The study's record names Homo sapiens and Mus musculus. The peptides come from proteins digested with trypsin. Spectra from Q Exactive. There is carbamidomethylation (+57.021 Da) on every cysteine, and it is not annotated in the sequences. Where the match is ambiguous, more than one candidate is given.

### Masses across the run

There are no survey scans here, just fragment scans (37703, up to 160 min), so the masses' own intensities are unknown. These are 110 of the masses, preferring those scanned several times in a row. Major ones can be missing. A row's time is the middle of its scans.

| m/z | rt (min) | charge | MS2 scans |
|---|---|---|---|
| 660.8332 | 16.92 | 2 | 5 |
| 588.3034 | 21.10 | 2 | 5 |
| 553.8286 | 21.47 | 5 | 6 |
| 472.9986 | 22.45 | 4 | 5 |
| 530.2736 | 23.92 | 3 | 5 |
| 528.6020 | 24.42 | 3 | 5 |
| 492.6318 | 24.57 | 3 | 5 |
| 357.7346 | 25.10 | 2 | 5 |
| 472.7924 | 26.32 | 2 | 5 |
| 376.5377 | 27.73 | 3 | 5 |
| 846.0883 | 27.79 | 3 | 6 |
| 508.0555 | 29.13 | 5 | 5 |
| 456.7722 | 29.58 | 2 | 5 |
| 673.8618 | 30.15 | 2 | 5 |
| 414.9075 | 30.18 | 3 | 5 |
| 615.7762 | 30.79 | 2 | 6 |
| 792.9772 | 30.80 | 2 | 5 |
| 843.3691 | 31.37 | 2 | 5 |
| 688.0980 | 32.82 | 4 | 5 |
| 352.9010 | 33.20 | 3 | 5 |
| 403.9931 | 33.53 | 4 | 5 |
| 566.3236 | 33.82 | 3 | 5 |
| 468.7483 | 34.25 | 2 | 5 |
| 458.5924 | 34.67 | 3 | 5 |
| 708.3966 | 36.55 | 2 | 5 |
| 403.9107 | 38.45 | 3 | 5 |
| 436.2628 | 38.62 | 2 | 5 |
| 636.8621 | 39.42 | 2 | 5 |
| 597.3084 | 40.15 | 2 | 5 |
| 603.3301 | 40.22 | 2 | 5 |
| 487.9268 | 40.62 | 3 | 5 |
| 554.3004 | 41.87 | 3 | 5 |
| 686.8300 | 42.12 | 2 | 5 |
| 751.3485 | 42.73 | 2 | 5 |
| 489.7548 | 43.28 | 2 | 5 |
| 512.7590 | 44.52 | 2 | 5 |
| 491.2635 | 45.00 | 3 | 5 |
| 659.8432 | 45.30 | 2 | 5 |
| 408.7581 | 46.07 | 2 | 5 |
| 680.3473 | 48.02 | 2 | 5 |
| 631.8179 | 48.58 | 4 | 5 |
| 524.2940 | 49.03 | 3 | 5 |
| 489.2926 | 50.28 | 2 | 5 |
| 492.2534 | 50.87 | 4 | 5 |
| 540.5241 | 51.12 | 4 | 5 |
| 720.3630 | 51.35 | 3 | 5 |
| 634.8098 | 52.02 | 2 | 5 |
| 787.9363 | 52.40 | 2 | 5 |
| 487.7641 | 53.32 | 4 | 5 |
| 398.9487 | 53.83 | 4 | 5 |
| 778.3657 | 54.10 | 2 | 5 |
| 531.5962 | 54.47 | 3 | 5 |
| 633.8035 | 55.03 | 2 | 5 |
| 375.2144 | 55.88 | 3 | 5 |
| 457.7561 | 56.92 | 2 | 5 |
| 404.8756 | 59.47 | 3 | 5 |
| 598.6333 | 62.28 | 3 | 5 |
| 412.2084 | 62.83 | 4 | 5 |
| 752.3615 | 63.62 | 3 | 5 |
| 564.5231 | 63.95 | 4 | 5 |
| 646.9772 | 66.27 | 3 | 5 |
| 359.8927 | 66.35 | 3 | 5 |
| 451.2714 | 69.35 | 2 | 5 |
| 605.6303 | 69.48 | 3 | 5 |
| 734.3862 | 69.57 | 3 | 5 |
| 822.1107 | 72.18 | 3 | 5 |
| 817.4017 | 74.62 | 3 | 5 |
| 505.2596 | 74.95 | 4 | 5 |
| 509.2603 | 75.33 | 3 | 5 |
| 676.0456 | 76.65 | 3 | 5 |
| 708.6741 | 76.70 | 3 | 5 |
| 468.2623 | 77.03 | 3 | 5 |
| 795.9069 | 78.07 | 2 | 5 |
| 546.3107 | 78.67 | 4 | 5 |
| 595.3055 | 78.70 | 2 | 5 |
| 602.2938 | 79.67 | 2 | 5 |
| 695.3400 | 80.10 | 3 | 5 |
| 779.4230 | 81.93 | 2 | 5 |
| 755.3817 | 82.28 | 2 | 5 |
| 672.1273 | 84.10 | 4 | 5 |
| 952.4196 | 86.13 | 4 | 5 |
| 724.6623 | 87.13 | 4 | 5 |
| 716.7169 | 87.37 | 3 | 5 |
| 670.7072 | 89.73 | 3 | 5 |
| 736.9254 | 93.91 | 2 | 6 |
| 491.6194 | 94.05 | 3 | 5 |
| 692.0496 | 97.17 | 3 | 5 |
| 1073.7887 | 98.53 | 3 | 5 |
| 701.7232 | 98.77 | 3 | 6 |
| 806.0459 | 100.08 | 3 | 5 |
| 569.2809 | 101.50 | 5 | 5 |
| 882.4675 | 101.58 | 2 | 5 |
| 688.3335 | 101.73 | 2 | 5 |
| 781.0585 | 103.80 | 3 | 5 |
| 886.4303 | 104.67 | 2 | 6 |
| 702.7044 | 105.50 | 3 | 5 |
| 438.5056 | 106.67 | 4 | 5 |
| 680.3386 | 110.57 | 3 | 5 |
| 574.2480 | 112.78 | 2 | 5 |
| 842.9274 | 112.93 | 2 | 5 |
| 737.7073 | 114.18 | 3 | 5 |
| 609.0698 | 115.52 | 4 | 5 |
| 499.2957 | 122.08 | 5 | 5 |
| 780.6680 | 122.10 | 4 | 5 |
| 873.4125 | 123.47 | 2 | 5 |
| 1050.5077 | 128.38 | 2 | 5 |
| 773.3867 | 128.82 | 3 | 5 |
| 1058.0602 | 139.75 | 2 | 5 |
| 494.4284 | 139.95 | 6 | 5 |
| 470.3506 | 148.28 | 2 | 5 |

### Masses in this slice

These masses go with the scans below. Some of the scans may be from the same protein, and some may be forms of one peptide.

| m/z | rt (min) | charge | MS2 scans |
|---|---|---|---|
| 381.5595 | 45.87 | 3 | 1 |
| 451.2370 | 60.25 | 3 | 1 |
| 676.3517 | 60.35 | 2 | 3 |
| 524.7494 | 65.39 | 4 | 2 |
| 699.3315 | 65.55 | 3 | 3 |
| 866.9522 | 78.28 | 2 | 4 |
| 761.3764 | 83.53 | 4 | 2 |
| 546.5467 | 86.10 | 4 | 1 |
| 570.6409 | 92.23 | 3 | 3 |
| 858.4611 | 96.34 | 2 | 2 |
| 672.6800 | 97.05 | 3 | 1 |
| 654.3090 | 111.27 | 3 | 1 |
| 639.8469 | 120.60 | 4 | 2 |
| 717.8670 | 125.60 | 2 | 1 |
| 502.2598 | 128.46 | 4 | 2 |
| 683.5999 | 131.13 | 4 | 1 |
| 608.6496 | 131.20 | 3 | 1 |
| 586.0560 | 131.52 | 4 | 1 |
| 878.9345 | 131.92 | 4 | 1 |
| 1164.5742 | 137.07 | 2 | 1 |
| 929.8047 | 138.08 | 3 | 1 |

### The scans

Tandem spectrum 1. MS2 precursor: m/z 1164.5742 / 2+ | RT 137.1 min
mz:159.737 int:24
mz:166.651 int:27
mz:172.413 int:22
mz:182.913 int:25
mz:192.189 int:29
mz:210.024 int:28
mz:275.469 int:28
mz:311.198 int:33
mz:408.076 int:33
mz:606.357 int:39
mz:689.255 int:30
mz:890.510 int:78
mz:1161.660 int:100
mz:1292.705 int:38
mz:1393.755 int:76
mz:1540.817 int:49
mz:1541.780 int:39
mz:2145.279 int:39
Candidate: IVDDCGGAFTMGTIGGGIFQAIK (prob. 90%)
Assignments:
- y12, 1161.660
- y9, 890.510
- y14, 1393.755
- y15, 1540.817
- y5, 606.357
- y13, 1292.705

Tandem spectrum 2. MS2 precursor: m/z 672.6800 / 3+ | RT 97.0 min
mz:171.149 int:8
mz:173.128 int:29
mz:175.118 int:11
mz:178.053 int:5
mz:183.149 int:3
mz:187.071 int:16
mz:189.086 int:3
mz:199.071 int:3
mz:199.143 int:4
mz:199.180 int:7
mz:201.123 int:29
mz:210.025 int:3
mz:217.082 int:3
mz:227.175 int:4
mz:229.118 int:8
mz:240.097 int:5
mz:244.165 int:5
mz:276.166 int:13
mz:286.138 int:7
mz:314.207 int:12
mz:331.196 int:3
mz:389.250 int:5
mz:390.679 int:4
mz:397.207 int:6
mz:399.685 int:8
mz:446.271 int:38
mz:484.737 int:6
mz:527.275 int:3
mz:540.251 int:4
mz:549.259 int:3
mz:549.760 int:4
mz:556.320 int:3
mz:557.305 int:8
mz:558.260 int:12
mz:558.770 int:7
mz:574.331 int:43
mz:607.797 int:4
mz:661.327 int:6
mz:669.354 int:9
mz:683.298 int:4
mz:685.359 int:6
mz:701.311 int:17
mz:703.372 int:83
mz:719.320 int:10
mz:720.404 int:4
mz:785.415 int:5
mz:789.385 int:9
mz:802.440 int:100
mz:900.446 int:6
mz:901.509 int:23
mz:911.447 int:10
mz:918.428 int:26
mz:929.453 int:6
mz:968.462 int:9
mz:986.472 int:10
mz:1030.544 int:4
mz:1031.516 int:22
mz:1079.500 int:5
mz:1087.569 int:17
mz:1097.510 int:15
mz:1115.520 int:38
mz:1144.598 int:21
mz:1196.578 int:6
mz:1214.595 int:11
Candidate: ESTEKGSPLGEVVEQGITR (prob. 75%); or ESTEKGSPLGEVVEQGLTR (prob. 25%)
Mass alone cannot separate the I and L versions.
Assignments, taking the likeliest candidate:
- y7, 802.440
- y6, 703.372
- y5, 574.331
- b11, 1115.520
- y4, 446.271
- internal EV-CO, 201.123
- y8, 901.509
- b7-H2O, 701.311
- y10, 1087.569
- internal GE, 187.071
- b11-H2O, 1097.510
- y2, 276.166
- b11²⁺, 558.260
- y1, 175.118
- b12, 1214.595
- b9-H2O, 911.447
- b7, 719.320
- b10, 986.472
- b10-H2O, 968.462
- y5-NH3, 557.305
- internal EV, 229.118
- b8-H2O²⁺, 399.685
- internal VV-CO, 171.149
- internal GEV, 286.138
- y6-H2O, 685.359
- b9, 929.453
- b12-H2O, 1196.578
- internal PLGE, 397.207
- b10-H2O²⁺, 484.737
- y7-NH3, 785.415
- y3, 389.250
- internal VV, 199.143
- b11-H2O²⁺ isotope, 549.760
- y9, 1030.544
- b12²⁺, 607.797
- b2-H2O, 199.071
- a2, 189.086
- b11-H2O²⁺, 549.259
- b2, 217.082
- y5-H2O, 556.320

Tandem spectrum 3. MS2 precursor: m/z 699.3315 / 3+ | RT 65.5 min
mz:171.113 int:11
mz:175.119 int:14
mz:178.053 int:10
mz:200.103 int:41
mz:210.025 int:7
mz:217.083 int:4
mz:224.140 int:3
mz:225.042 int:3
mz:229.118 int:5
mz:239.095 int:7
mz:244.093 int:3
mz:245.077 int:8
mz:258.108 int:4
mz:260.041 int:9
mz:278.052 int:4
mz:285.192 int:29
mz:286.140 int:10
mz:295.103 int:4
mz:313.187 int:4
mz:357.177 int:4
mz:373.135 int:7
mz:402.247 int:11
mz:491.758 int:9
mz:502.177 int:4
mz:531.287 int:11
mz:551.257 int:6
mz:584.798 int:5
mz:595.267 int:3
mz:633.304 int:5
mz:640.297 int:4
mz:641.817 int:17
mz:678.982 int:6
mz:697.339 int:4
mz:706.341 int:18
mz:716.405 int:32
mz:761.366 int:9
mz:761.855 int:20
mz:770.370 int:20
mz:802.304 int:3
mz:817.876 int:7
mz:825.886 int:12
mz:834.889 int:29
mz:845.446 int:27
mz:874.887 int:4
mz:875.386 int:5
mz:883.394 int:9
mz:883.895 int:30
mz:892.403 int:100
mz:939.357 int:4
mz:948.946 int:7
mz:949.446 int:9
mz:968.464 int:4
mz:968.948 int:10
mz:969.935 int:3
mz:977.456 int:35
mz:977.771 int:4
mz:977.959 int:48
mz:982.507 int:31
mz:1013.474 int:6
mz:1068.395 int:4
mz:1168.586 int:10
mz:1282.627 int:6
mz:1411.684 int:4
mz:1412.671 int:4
Candidate: AAGIDEQENWHEGKENIR (prob. 99%)
Assignments:
- y14²⁺, 892.403
- y16²⁺ isotope, 977.959
- b3, 200.103
- y16²⁺, 977.456
- y6, 716.405
- y8, 982.507
- y14-NH3²⁺, 883.895
- a4, 285.192
- y13²⁺, 834.889
- y7, 845.446
- y12-NH3²⁺, 761.855
- y12²⁺, 770.370
- y11²⁺, 706.341
- y10²⁺, 641.817
- y1, 175.119
- y13-H2O²⁺, 825.886
- y4, 531.287
- internal GI, 171.113
- y3, 402.247
- y16-NH3²⁺, 968.948
- internal GID, 286.140
- y9, 1168.586
- y12-H2O²⁺, 761.366
- y15²⁺ isotope, 949.446
- y8²⁺, 491.758
- y14-H2O²⁺, 883.394
- internal DE, 245.077
- y15²⁺, 948.946
- internal DEQ, 373.135
- y10, 1282.627
- y10-NH3²⁺, 633.304
- y9²⁺, 584.798
- internal ID, 229.118
- y11-H2O²⁺, 697.339
- internal DE-CO, 217.083
- internal ENI, 357.177
- y11, 1411.684
- internal EQ, 258.108
- internal DEQE, 502.177
- b4, 313.187
- internal EN, 244.093

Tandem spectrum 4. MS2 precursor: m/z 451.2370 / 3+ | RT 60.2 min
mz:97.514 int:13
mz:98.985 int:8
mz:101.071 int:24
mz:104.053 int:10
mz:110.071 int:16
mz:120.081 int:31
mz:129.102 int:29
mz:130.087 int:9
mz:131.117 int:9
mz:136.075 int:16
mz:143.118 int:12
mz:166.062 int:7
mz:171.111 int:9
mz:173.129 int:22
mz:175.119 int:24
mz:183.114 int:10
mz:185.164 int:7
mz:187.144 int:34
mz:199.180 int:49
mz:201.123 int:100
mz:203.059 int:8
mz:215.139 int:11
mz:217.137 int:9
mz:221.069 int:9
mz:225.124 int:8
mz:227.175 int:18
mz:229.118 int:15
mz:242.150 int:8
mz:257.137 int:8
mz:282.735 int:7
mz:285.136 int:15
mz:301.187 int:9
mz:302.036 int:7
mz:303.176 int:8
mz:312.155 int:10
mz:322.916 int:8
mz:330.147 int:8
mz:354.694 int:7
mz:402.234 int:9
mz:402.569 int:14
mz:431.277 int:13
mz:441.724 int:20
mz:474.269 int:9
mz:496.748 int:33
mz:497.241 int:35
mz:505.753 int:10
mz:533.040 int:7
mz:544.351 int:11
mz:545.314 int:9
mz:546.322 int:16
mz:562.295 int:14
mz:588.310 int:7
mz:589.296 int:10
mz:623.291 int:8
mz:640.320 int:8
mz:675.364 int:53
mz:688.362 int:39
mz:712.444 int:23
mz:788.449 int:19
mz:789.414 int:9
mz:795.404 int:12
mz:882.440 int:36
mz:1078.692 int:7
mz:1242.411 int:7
Candidate: DLLQSSYNKQR (prob. 99%)
Assignments:
- a2, 201.123
- y7, 882.440
- y8-NH3²⁺, 497.241
- y8-H2O²⁺, 496.748
- Q immonium, 101.071
- y1, 175.119
- y7²⁺, 441.724
- Y immonium, 136.075
- b2, 229.118
- y9²⁺, 562.295
- y6, 795.404
- b10²⁺, 589.296
- y8²⁺, 505.753
- y4, 545.314
- y2, 303.176
- y5²⁺, 354.694

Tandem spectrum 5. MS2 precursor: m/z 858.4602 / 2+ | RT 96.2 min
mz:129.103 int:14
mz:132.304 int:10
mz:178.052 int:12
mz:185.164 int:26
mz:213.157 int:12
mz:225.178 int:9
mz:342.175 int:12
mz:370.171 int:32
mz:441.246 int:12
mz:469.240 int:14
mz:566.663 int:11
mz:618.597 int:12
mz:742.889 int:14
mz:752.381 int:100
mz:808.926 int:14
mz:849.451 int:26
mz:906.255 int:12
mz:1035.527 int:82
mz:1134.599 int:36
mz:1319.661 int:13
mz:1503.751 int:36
Candidate: VLPSNAVWMENSKLK (prob. 90%)
Assignments:
- y13²⁺, 752.381
- y8, 1035.527
- y13, 1503.751
- y9, 1134.599
- internal PSNA, 370.171
- a2, 185.164
- y7, 849.451
- y1-H2O, 129.103
- y14²⁺, 808.926
- internal PSNAV, 469.240
- y11, 1319.661
- b2, 213.157

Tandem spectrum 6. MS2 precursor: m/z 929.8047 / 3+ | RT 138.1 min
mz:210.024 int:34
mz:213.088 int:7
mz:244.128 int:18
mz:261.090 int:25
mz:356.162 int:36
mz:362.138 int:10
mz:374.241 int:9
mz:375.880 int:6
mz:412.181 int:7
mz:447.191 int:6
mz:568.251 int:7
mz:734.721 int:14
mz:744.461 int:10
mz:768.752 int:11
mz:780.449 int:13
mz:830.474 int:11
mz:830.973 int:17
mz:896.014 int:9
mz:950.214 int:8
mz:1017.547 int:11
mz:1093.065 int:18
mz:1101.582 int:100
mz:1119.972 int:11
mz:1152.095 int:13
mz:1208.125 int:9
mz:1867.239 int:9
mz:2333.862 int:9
Candidate: (-17.03)-QLMETPANEMTPTRFAEIIEKNLK (prob. 90%)
Assignments:
- y19²⁺, 1101.582
- b3, 356.162
- internal ME, 261.090
- y19-NH3²⁺, 1093.065
- y14²⁺ isotope, 830.973
- y20²⁺, 1152.095
- y17²⁺, 1017.547
- y14²⁺, 830.474
- internal MET, 362.138
- y6, 744.461
- y21-NH3²⁺, 1208.125
- y3, 374.241
- b5-H2O, 568.251
- internal PANE, 412.181

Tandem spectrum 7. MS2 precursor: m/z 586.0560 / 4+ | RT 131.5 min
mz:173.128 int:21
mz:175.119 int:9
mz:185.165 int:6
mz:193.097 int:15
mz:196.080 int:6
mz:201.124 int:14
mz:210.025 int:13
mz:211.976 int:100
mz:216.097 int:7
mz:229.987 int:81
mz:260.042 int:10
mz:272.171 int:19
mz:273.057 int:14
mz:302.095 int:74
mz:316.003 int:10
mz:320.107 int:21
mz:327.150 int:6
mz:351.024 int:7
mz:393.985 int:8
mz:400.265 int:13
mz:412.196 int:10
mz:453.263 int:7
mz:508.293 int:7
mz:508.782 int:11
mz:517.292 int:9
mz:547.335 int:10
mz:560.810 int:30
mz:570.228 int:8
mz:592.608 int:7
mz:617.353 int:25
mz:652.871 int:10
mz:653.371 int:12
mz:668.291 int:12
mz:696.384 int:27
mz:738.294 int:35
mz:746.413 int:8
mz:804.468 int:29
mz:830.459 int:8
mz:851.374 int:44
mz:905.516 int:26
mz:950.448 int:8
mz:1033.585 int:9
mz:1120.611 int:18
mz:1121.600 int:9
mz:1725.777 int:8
Candidate: NDWHGGAIVSALSQTGSLFKPR (prob. 99%)
Assignments:
- b8, 851.374
- b7, 738.294
- y10²⁺, 560.810
- y7, 804.468
- y13²⁺, 696.384
- y8, 905.516
- y11²⁺, 617.353
- internal LS-CO, 173.128
- y2, 272.171
- y10, 1120.611
- internal LS, 201.124
- y3, 400.265
- y12²⁺ isotope, 653.371
- y9-NH3²⁺, 508.782
- y12²⁺, 652.871
- y4, 547.335
- y9²⁺, 517.292
- y9, 1033.585
- y1, 175.119
- b9, 950.448
- y9-H2O²⁺, 508.293
- internal SQ, 216.097
- y8²⁺, 453.263

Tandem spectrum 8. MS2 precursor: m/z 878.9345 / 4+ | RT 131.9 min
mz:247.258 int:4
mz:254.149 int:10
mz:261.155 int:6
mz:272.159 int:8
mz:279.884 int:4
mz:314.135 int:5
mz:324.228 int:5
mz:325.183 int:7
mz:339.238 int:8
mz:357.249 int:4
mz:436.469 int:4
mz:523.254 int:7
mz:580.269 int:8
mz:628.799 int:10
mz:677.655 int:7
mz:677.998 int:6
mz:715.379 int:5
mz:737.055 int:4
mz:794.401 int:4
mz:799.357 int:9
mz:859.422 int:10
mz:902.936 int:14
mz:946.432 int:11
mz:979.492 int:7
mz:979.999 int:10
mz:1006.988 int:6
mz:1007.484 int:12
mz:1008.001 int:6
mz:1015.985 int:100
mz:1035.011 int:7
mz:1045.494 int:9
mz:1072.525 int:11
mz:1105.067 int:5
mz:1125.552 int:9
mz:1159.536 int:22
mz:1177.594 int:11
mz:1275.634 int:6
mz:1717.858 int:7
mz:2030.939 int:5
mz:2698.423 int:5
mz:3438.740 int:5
Candidate: DSENKGPAFVNPLIPESPEEEELFRQGELNK (prob. 90%)
Assignments:
- y17²⁺, 1015.985
- b11, 1159.536
- y15²⁺, 902.936
- y17-NH3²⁺, 1007.484
- b9, 946.432
- y18²⁺, 1072.525
- y20²⁺, 1177.594
- y14²⁺, 859.422
- b12²⁺, 628.799
- b8, 799.357
- b10, 1045.494
- b11²⁺, 580.269
- y17³⁺, 677.655
- b10²⁺, 523.254
- y17-H2O²⁺, 1006.988
- y22-NH3²⁺, 1275.634
- y2, 261.155
- internal PES, 314.135
- internal PLI, 324.228

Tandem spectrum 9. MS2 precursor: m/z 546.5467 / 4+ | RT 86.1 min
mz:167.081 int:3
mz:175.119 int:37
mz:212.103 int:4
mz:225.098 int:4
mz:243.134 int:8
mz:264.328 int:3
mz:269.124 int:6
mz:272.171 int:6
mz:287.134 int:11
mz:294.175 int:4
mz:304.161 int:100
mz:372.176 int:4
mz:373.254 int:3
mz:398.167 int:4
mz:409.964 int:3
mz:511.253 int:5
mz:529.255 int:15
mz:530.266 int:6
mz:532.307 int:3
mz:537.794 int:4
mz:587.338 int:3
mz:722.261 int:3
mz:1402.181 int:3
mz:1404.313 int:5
Candidate: none found

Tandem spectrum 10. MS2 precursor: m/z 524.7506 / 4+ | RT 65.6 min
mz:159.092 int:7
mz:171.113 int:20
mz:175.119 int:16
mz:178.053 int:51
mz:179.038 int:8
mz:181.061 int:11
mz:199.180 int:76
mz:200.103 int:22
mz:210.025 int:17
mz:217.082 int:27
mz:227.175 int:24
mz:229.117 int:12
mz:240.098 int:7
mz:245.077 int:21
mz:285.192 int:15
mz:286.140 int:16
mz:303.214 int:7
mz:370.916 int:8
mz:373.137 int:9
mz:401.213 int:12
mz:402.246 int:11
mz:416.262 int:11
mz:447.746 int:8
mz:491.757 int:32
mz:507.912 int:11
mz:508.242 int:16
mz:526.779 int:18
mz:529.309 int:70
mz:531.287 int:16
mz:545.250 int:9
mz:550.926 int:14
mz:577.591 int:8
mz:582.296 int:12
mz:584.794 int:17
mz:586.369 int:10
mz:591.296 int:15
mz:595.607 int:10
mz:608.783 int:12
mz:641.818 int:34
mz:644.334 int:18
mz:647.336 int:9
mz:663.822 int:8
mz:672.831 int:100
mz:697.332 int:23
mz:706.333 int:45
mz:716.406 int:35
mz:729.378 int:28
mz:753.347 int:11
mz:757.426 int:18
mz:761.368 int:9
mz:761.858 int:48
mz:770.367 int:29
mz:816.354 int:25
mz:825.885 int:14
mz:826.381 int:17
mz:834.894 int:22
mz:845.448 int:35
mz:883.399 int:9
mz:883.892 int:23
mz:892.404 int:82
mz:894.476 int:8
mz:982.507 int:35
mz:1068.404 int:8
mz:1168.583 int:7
Same neutral mass as scan 3, in a different charge state and at about the same time. Recurring here: scan 3's y8²⁺, y9, y9²⁺, y10²⁺, y11²⁺, y12²⁺, y13²⁺ and y14²⁺.
Candidate: AAGIDEQENWHEGKENIR (prob. 99%)
Assignments:
- y14²⁺, 892.404
- y12-NH3²⁺, 761.858
- y11²⁺, 706.333
- y6, 716.406
- y7, 845.448
- y8, 982.507
- y10²⁺, 641.818
- y8²⁺, 491.757
- y12²⁺, 770.367
- internal DE-CO, 217.082
- y14-NH3²⁺, 883.892
- y11-H2O²⁺, 697.332
- y13²⁺, 834.894
- b3, 200.103
- internal DE, 245.077
- internal GI, 171.113
- y9²⁺, 584.794
- y13-NH3²⁺, 826.381
- internal GID, 286.140
- y1, 175.119
- y4, 531.287
- y13-H2O²⁺, 825.885
- internal ID, 229.117
- y3, 402.246
- y14-H2O²⁺, 883.399
- internal DEQ, 373.137
- y12-H2O²⁺, 761.368
- y9, 1168.583
- W immonium, 159.092

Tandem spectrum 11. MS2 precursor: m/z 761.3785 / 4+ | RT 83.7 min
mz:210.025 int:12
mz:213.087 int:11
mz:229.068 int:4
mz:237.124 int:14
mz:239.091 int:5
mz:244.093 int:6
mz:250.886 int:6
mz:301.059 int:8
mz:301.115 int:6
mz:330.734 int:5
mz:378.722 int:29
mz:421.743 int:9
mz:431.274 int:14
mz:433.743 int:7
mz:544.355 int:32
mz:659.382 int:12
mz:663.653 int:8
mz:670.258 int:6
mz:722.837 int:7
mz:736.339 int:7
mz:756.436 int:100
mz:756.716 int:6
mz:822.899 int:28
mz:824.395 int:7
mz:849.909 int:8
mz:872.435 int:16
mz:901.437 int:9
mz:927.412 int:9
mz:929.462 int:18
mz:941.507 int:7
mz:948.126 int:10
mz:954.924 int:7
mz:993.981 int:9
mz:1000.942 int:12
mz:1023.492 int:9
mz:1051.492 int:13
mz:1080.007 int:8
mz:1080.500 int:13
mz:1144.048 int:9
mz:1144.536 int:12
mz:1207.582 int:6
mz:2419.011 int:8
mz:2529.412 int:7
Candidate: SIAACHNVGLLAHDGQVNEDGQPDLGKAR (prob. 90%)
Assignments:
- y7, 756.436
- y5, 544.355
- y7²⁺, 378.722
- b16²⁺, 822.899
- b18²⁺, 929.462
- b17²⁺, 872.435
- y4, 431.274
- b21²⁺ isotope, 1080.500
- b20²⁺, 1051.492
- y6, 659.382
- internal PD, 213.087
- y27³⁺, 948.126
- b22²⁺, 1144.048
- b10, 1023.492
- b19²⁺, 993.981
- b21²⁺, 1080.007
- y16²⁺, 849.909
- y9, 941.507
- y8-H2O²⁺, 433.743
- internal NE, 244.093
- internal DGQ, 301.115

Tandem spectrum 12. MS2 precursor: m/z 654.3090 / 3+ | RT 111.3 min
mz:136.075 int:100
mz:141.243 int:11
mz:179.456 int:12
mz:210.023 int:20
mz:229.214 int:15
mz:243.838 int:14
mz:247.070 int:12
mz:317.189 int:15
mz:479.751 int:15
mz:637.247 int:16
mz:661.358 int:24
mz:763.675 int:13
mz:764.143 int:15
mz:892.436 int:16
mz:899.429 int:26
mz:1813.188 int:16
Candidate: unidentified

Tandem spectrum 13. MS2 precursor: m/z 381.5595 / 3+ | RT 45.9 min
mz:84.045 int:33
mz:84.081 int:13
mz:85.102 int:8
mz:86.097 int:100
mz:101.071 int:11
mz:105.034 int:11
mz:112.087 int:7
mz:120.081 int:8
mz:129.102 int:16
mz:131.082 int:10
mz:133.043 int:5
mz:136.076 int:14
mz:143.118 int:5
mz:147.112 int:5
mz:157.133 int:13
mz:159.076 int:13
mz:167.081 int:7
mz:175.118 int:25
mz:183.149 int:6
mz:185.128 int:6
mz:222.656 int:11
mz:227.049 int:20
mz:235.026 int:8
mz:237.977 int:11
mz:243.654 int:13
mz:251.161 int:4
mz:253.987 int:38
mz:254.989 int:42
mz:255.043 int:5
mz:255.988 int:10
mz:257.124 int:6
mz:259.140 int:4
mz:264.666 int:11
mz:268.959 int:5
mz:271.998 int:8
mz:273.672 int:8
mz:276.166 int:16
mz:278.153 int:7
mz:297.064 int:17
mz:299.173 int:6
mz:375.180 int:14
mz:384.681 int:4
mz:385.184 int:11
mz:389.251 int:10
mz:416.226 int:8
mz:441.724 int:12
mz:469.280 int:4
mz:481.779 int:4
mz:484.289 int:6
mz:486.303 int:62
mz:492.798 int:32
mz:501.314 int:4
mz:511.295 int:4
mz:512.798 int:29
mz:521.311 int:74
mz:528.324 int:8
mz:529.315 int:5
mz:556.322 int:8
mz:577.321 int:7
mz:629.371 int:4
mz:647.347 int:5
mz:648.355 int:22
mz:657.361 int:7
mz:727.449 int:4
Candidate: TGTRLQPLTR (prob. 99%)
Assignments:
- L/I immonium, 86.097
- y9²⁺, 521.311
- y4, 486.303
- Q-NH3 immonium, 84.045
- y8²⁺, 492.798
- y9-NH3²⁺, 512.798
- y1, 175.118
- y2, 276.166
- b2, 159.076
- y4²⁺, 243.654
- Q immonium, 101.071
- y3, 389.251
- a2, 131.082
- b4, 416.226
- b6, 657.361
- R-NH3 immonium, 112.087
- y5-NH3²⁺, 299.173
- y8-NH3²⁺, 484.289
- b5, 529.315
- b5-H2O, 511.295
- y2-NH3, 259.140
- y4-NH3, 469.280
- a5, 501.314
- a6, 629.371
- y6, 727.449

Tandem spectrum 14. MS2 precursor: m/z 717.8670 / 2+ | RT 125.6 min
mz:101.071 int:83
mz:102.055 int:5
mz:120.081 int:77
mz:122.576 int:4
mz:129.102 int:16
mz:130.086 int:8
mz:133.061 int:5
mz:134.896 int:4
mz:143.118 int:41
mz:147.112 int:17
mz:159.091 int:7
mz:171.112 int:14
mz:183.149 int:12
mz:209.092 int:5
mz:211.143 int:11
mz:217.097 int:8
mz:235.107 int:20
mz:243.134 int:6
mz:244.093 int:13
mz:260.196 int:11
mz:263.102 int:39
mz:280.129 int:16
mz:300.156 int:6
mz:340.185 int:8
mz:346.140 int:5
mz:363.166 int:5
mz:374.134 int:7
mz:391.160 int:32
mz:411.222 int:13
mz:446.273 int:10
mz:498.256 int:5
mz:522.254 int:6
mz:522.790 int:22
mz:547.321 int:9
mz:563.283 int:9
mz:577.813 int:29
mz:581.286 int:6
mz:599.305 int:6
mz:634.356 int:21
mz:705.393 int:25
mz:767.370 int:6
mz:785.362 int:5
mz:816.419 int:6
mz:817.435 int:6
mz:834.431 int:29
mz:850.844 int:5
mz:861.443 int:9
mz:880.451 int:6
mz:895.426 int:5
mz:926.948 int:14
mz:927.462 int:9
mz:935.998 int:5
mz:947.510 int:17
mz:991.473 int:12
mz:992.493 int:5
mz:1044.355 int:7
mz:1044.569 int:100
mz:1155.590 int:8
Candidate: FDQPLEASTWLK (prob. 99%)
Assignments:
- y9, 1044.569
- Q immonium, 101.071
- F immonium, 120.081
- b2, 263.102
- b3, 391.160
- y7, 834.431
- y10-H2O²⁺, 577.813
- y6, 705.393
- y9²⁺, 522.790
- y5, 634.356
- a2, 235.107
- y1, 147.112
- y8, 947.510
- y1-H2O, 129.102
- internal DQ, 244.093
- internal PLEA, 411.222
- internal PL-CO, 183.149
- internal PL, 211.143
- y2, 260.196
- y3, 446.273
- y4, 547.321
- y10-NH3, 1155.590
- internal PLE, 340.185
- y1-NH3, 130.086
- b3-NH3, 374.134
- W immonium, 159.091
- internal LE, 243.134
- internal PLEAST, 599.305
- y7-H2O, 816.419
- a3, 363.166
- internal PLEAS, 498.256
- E immonium, 102.055

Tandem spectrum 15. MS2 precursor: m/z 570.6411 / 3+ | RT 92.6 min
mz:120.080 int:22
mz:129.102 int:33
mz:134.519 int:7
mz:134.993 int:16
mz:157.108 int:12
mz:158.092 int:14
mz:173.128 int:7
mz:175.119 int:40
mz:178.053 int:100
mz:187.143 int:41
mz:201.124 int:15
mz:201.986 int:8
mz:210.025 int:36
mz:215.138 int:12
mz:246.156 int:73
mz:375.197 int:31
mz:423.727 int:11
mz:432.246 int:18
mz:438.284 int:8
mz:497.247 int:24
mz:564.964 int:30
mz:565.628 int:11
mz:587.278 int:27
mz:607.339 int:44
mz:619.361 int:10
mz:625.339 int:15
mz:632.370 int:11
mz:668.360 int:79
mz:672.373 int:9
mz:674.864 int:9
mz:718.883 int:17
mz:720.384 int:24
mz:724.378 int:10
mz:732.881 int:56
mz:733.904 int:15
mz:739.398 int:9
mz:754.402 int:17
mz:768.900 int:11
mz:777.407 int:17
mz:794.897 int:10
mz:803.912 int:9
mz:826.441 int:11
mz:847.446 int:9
Candidate: RNPEPLRFLPDEAR (prob. 99%)
Assignments:
- b11²⁺, 668.360
- y2, 246.156
- b12²⁺, 732.881
- y10²⁺, 607.339
- y1, 175.119
- y3, 375.197
- prec-NH3³⁺, 564.964
- y5, 587.278
- b4, 497.247
- y12²⁺, 720.384
- F immonium, 120.080
- b7²⁺, 432.246
- y13²⁺, 777.407
- y1-NH3, 158.092
- y1-H2O, 157.108
- b7-NH3²⁺, 423.727
- y13-NH3²⁺, 768.900
- b12-NH3²⁺, 724.378

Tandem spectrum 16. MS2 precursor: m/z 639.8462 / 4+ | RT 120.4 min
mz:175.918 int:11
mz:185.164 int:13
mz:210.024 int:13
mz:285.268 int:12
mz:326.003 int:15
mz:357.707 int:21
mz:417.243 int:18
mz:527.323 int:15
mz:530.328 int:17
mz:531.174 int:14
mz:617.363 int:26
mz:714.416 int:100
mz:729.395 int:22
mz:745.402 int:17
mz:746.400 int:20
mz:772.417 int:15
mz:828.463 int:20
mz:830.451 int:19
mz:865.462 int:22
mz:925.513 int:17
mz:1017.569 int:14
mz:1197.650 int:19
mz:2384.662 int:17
Candidate: APTEEGKKELLFLSNANPSLLER (prob. 90%)
Assignments:
- y6, 714.416
- y5, 617.363
- y6²⁺, 357.707
- y7, 828.463
- y3, 417.243
- y4, 530.328
- b14²⁺, 772.417

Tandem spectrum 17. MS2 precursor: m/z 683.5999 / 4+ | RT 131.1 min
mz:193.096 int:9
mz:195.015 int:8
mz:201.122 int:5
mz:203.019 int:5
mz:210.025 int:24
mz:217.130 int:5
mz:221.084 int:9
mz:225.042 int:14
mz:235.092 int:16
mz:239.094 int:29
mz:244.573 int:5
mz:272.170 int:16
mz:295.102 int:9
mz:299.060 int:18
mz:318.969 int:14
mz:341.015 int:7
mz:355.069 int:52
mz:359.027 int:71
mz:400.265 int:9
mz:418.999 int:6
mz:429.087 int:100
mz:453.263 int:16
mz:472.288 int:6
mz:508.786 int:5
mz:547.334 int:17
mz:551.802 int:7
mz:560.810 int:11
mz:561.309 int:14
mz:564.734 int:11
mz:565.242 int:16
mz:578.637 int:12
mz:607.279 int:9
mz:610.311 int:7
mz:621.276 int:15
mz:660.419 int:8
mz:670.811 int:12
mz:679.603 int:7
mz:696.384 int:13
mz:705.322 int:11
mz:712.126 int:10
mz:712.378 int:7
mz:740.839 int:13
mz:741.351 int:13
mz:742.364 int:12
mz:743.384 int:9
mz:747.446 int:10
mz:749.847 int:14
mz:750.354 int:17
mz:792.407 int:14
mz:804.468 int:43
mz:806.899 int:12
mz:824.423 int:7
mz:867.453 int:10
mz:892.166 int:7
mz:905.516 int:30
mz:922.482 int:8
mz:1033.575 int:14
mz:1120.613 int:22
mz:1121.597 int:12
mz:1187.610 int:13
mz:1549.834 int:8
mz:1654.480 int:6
Compared with scan 7, the neutral mass is about 390.18 Da heavier. Shared peaks include scan 7's y4, y7, y8, y8²⁺, y9, y10, y10²⁺ and y13²⁺.
Candidate: MMKNDWHGGAIVSALSQTGSLFKPR (prob. 99%)
Assignments:
- y7, 804.468
- y8, 905.516
- y10, 1120.613
- y4, 547.334
- b14²⁺ isotope, 750.354
- a2, 235.092
- y2, 272.170
- y8²⁺, 453.263
- b11²⁺, 621.276
- y10²⁺ isotope, 561.309
- b14²⁺, 749.847
- y9, 1033.575
- y13²⁺, 696.384
- b14-H2O²⁺, 740.839
- b12²⁺, 670.811
- b10²⁺, 564.734
- b13-H2O²⁺, 705.322
- y10²⁺, 560.810
- y24³⁺, 867.453
- y6, 747.446
- y3, 400.265
- y5, 660.419
- y10-H2O²⁺, 551.802

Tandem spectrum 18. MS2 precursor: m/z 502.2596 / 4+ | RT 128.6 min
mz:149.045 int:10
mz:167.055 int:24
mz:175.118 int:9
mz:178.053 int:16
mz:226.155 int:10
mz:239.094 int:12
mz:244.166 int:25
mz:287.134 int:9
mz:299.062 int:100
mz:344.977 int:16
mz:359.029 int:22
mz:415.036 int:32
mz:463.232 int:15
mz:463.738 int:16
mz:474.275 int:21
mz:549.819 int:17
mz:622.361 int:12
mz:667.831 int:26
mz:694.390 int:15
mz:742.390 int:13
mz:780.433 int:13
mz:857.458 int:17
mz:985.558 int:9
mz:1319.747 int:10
Candidate: SAGACTAAAFLKEFVTHPK (prob. 90%)
Assignments:
- y2, 244.166
- y7, 857.458
- y9²⁺, 549.819
- y12²⁺, 694.390
- y14²⁺, 780.433
- y2-H2O, 226.155
- y8, 985.558
- b4, 287.134

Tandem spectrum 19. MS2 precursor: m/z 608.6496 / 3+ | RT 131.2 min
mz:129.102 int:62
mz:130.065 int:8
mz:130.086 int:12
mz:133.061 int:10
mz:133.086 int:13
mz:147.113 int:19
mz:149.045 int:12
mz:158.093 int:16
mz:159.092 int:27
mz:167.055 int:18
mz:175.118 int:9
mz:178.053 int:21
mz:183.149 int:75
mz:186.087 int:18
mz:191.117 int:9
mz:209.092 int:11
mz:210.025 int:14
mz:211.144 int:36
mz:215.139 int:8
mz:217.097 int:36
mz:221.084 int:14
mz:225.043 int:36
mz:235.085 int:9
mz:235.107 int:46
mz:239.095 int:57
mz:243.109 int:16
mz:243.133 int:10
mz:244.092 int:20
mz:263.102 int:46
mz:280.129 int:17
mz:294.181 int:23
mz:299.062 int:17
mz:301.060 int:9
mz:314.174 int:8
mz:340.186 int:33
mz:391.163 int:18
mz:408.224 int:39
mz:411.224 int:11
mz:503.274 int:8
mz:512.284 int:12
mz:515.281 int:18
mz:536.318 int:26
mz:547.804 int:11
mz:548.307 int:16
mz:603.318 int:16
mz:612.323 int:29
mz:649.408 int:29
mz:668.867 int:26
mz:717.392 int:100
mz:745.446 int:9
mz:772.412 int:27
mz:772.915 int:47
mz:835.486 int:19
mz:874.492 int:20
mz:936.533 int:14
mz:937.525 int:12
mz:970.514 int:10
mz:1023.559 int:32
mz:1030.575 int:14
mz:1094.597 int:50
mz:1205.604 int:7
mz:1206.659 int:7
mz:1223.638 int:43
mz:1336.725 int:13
Compared with scan 14, this peptide measures about 389.21 Da heavier. Shared peaks include that scan's b2, b3 and y1. Moved by the same mass: scan 14's y2 to 649.408 (y5 here), y3 to 835.486 (y6 here), y4 to 936.533 (y7 here), y5 to 1023.559 (y8 here), y6 to 1094.597 (y9 here).
Candidate: FDQPLEASTWLKNFK (prob. 99%)
Assignments:
- y12²⁺, 717.392
- internal PL-CO, 183.149
- y1-H2O, 129.102
- y9, 1094.597
- y13-NH3²⁺, 772.915
- b2, 263.102
- a2, 235.107
- y10, 1223.638
- y3, 408.224
- internal PL, 211.144
- internal PLE, 340.186
- y8, 1023.559
- y10²⁺, 612.323
- y5, 649.408
- y13-H2O²⁺, 772.412
- W immonium, 159.092
- y4, 536.318
- y11²⁺, 668.867
- y2, 294.181
- internal DQ, 244.092
- y1, 147.113
- y6, 835.486
- b3, 391.163
- y10-H2O²⁺, 603.318
- y7, 936.533
- y11, 1336.725
- y8²⁺, 512.284
- y1-NH3, 130.086
- y9²⁺, 547.804
- internal PLEA, 411.224
- internal LE, 243.133
- y8-H2O²⁺, 503.274
- internal LE-CO, 215.139

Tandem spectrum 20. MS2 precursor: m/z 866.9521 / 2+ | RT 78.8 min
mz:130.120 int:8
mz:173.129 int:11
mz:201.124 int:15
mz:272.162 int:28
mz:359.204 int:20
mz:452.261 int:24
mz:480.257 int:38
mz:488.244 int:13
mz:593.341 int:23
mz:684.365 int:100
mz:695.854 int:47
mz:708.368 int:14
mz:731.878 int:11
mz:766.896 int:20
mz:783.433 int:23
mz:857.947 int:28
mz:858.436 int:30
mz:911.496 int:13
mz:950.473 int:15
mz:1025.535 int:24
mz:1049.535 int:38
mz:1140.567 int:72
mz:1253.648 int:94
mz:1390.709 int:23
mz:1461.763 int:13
Candidate: SIAAHLDNQVPVESPR (prob. 99%)
Assignments:
- y6, 684.365
- y11, 1253.648
- y10, 1140.567
- y12²⁺, 695.854
- b10, 1049.535
- b5, 480.257
- prec-NH3²⁺, 858.436
- b3, 272.162
- prec-H2O²⁺, 857.947
- y9, 1025.535
- a5, 452.261
- y12, 1390.709
- b6, 593.341
- y7, 783.433
- y14²⁺, 766.896
- y3, 359.204
- b9, 950.473
- b2, 201.124
- b7, 708.368
- y4, 488.244
- y8, 911.496
- a2, 173.129

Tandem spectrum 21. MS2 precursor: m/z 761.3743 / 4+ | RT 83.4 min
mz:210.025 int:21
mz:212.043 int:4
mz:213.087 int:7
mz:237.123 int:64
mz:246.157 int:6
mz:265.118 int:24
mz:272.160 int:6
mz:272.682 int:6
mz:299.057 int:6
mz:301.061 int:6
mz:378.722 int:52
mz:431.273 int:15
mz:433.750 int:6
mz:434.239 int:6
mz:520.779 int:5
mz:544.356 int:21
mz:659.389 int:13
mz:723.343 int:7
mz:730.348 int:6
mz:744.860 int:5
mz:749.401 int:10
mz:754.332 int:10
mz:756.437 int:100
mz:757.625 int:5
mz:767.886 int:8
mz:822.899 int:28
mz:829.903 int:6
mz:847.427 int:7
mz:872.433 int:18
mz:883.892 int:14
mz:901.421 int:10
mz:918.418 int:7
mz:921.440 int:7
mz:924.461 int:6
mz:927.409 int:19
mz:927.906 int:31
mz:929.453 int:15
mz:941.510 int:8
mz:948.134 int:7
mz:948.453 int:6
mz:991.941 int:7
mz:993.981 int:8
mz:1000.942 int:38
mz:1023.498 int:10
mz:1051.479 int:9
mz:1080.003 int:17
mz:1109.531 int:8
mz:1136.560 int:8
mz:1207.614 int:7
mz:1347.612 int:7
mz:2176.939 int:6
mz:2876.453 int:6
Same precursor as scan 11 and at about the same time. Shared peaks include scan 11's b21²⁺, y4, y5, y6, y7, y7²⁺, y9 and y27³⁺.
Candidate: SIAACHNVGLLAHDGQVNEDGQPDLGKAR (prob. 99%)
Assignments:
- y7, 756.437
- y7²⁺, 378.722
- b16²⁺, 822.899
- y5, 544.356
- b17²⁺, 872.433
- b21²⁺, 1080.003
- b18²⁺, 929.453
- y4, 431.273
- y6, 659.389
- b7, 754.332
- b10, 1023.498
- b20²⁺, 1051.479
- b19²⁺, 993.981
- y9, 941.510
- y22-NH3²⁺, 1136.560
- y27³⁺, 948.134
- b12, 1207.614
- internal PD, 213.087
- y24³⁺, 847.427
- y26³⁺, 924.461
- y8-NH3²⁺, 434.239
- y8-H2O²⁺, 433.750
- b3, 272.160
- y5²⁺, 272.682
- y2, 246.157
- b14²⁺, 730.348

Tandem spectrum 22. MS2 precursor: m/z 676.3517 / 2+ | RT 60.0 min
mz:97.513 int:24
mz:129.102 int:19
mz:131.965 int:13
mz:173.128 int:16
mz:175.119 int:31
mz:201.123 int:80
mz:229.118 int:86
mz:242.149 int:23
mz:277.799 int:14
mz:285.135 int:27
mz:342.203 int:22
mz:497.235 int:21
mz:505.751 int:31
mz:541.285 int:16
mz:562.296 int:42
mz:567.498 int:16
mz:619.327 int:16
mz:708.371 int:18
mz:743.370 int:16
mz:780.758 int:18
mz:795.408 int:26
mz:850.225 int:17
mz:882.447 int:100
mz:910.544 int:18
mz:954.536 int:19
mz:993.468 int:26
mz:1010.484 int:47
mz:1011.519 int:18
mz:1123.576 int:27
Same neutral mass as scan 4, at another charge and at about the same time. Recurring here: that scan's b2, y1, y6, y7, y8²⁺ and y9²⁺.
Candidate: DLLQSSYNKQR (prob. 99%)
Assignments:
- y7, 882.447
- b2, 229.118
- a2, 201.123
- y8, 1010.484
- y9²⁺, 562.296
- y1, 175.119
- y8²⁺, 505.751
- y9, 1123.576
- y6, 795.408
- y8-NH3, 993.468
- internal LQ, 242.149
- b3, 342.203
- y8-NH3²⁺, 497.235
- y5, 708.371

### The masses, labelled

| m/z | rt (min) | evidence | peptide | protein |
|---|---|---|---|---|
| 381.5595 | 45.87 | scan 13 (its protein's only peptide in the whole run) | TGTRLQPLTR | YBEY (rests on one peptide) |
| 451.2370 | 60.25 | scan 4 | DLLQSSYNKQR | DAP3 |
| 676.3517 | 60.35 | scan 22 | DLLQSSYNKQR | DAP3 |
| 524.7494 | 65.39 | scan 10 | AAGIDEQENWHEGKENIR | LAP3 |
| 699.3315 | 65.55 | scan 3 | AAGIDEQENWHEGKENIR | LAP3 |
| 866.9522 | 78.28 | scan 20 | SIAAHLDNQVPVESPR | DAP3 |
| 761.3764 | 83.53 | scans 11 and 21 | SIAACHNVGLLAHDGQVNEDGQPDLGKAR | COA7 |
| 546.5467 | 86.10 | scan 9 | unlabelled | - |
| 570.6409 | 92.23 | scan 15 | RNPEPLRFLPDEAR | NDUFC2 (or a close relative) |
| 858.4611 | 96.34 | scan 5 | VLPSNAVWMENSKLK | ACOT9 |
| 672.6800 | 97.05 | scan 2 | ESTEKGSPLGEVVEQGITR (I or L uncertain) | DAP3 |
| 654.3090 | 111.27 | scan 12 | unlabelled | - |
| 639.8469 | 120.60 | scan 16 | APTEEGKKELLFLSNANPSLLER | DAP3 |
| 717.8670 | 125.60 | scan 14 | FDQPLEASTWLK | DAP3 |
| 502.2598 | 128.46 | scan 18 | SAGACTAAAFLKEFVTHPK | LAP3 |
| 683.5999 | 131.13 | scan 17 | MMKNDWHGGAIVSALSQTGSLFKPR | DAP3 |
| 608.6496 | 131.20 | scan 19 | FDQPLEASTWLKNFK | DAP3 |
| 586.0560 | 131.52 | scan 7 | NDWHGGAIVSALSQTGSLFKPR | DAP3 |
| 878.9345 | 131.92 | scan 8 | DSENKGPAFVNPLIPESPEEEELFRQGELNK | ACOT9 |
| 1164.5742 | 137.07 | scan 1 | IVDDCGGAFTMGTIGGGIFQAIK | TIMM17A |
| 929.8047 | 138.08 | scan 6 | (-17.03)-QLMETPANEMTPTRFAEIIEKNLK | LAP3 |

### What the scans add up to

- Scans 2, 4, 7, 14, 16, 17, 19, 20 and 22: 8 peptides of Small ribosomal subunit protein mS29 (DAP3, P51398). These scans cover residues 31-46, 167-192, 214-232, 296-320 and 371-393 of its 398 residues.
- Scans 3, 6, 10 and 18: 3 peptides of Cytosol aminopeptidase (LAP3, P28838). These scans cover residues 105-122, 201-224 and 458-476 of its 519 residues.
- Scans 5 and 8: 2 peptides of Acyl-coenzyme A thioesterase 9, mitochondrial (ACOT9, Q9Y305). These scans cover residues 207-237 and 280-294 of its 439 residues.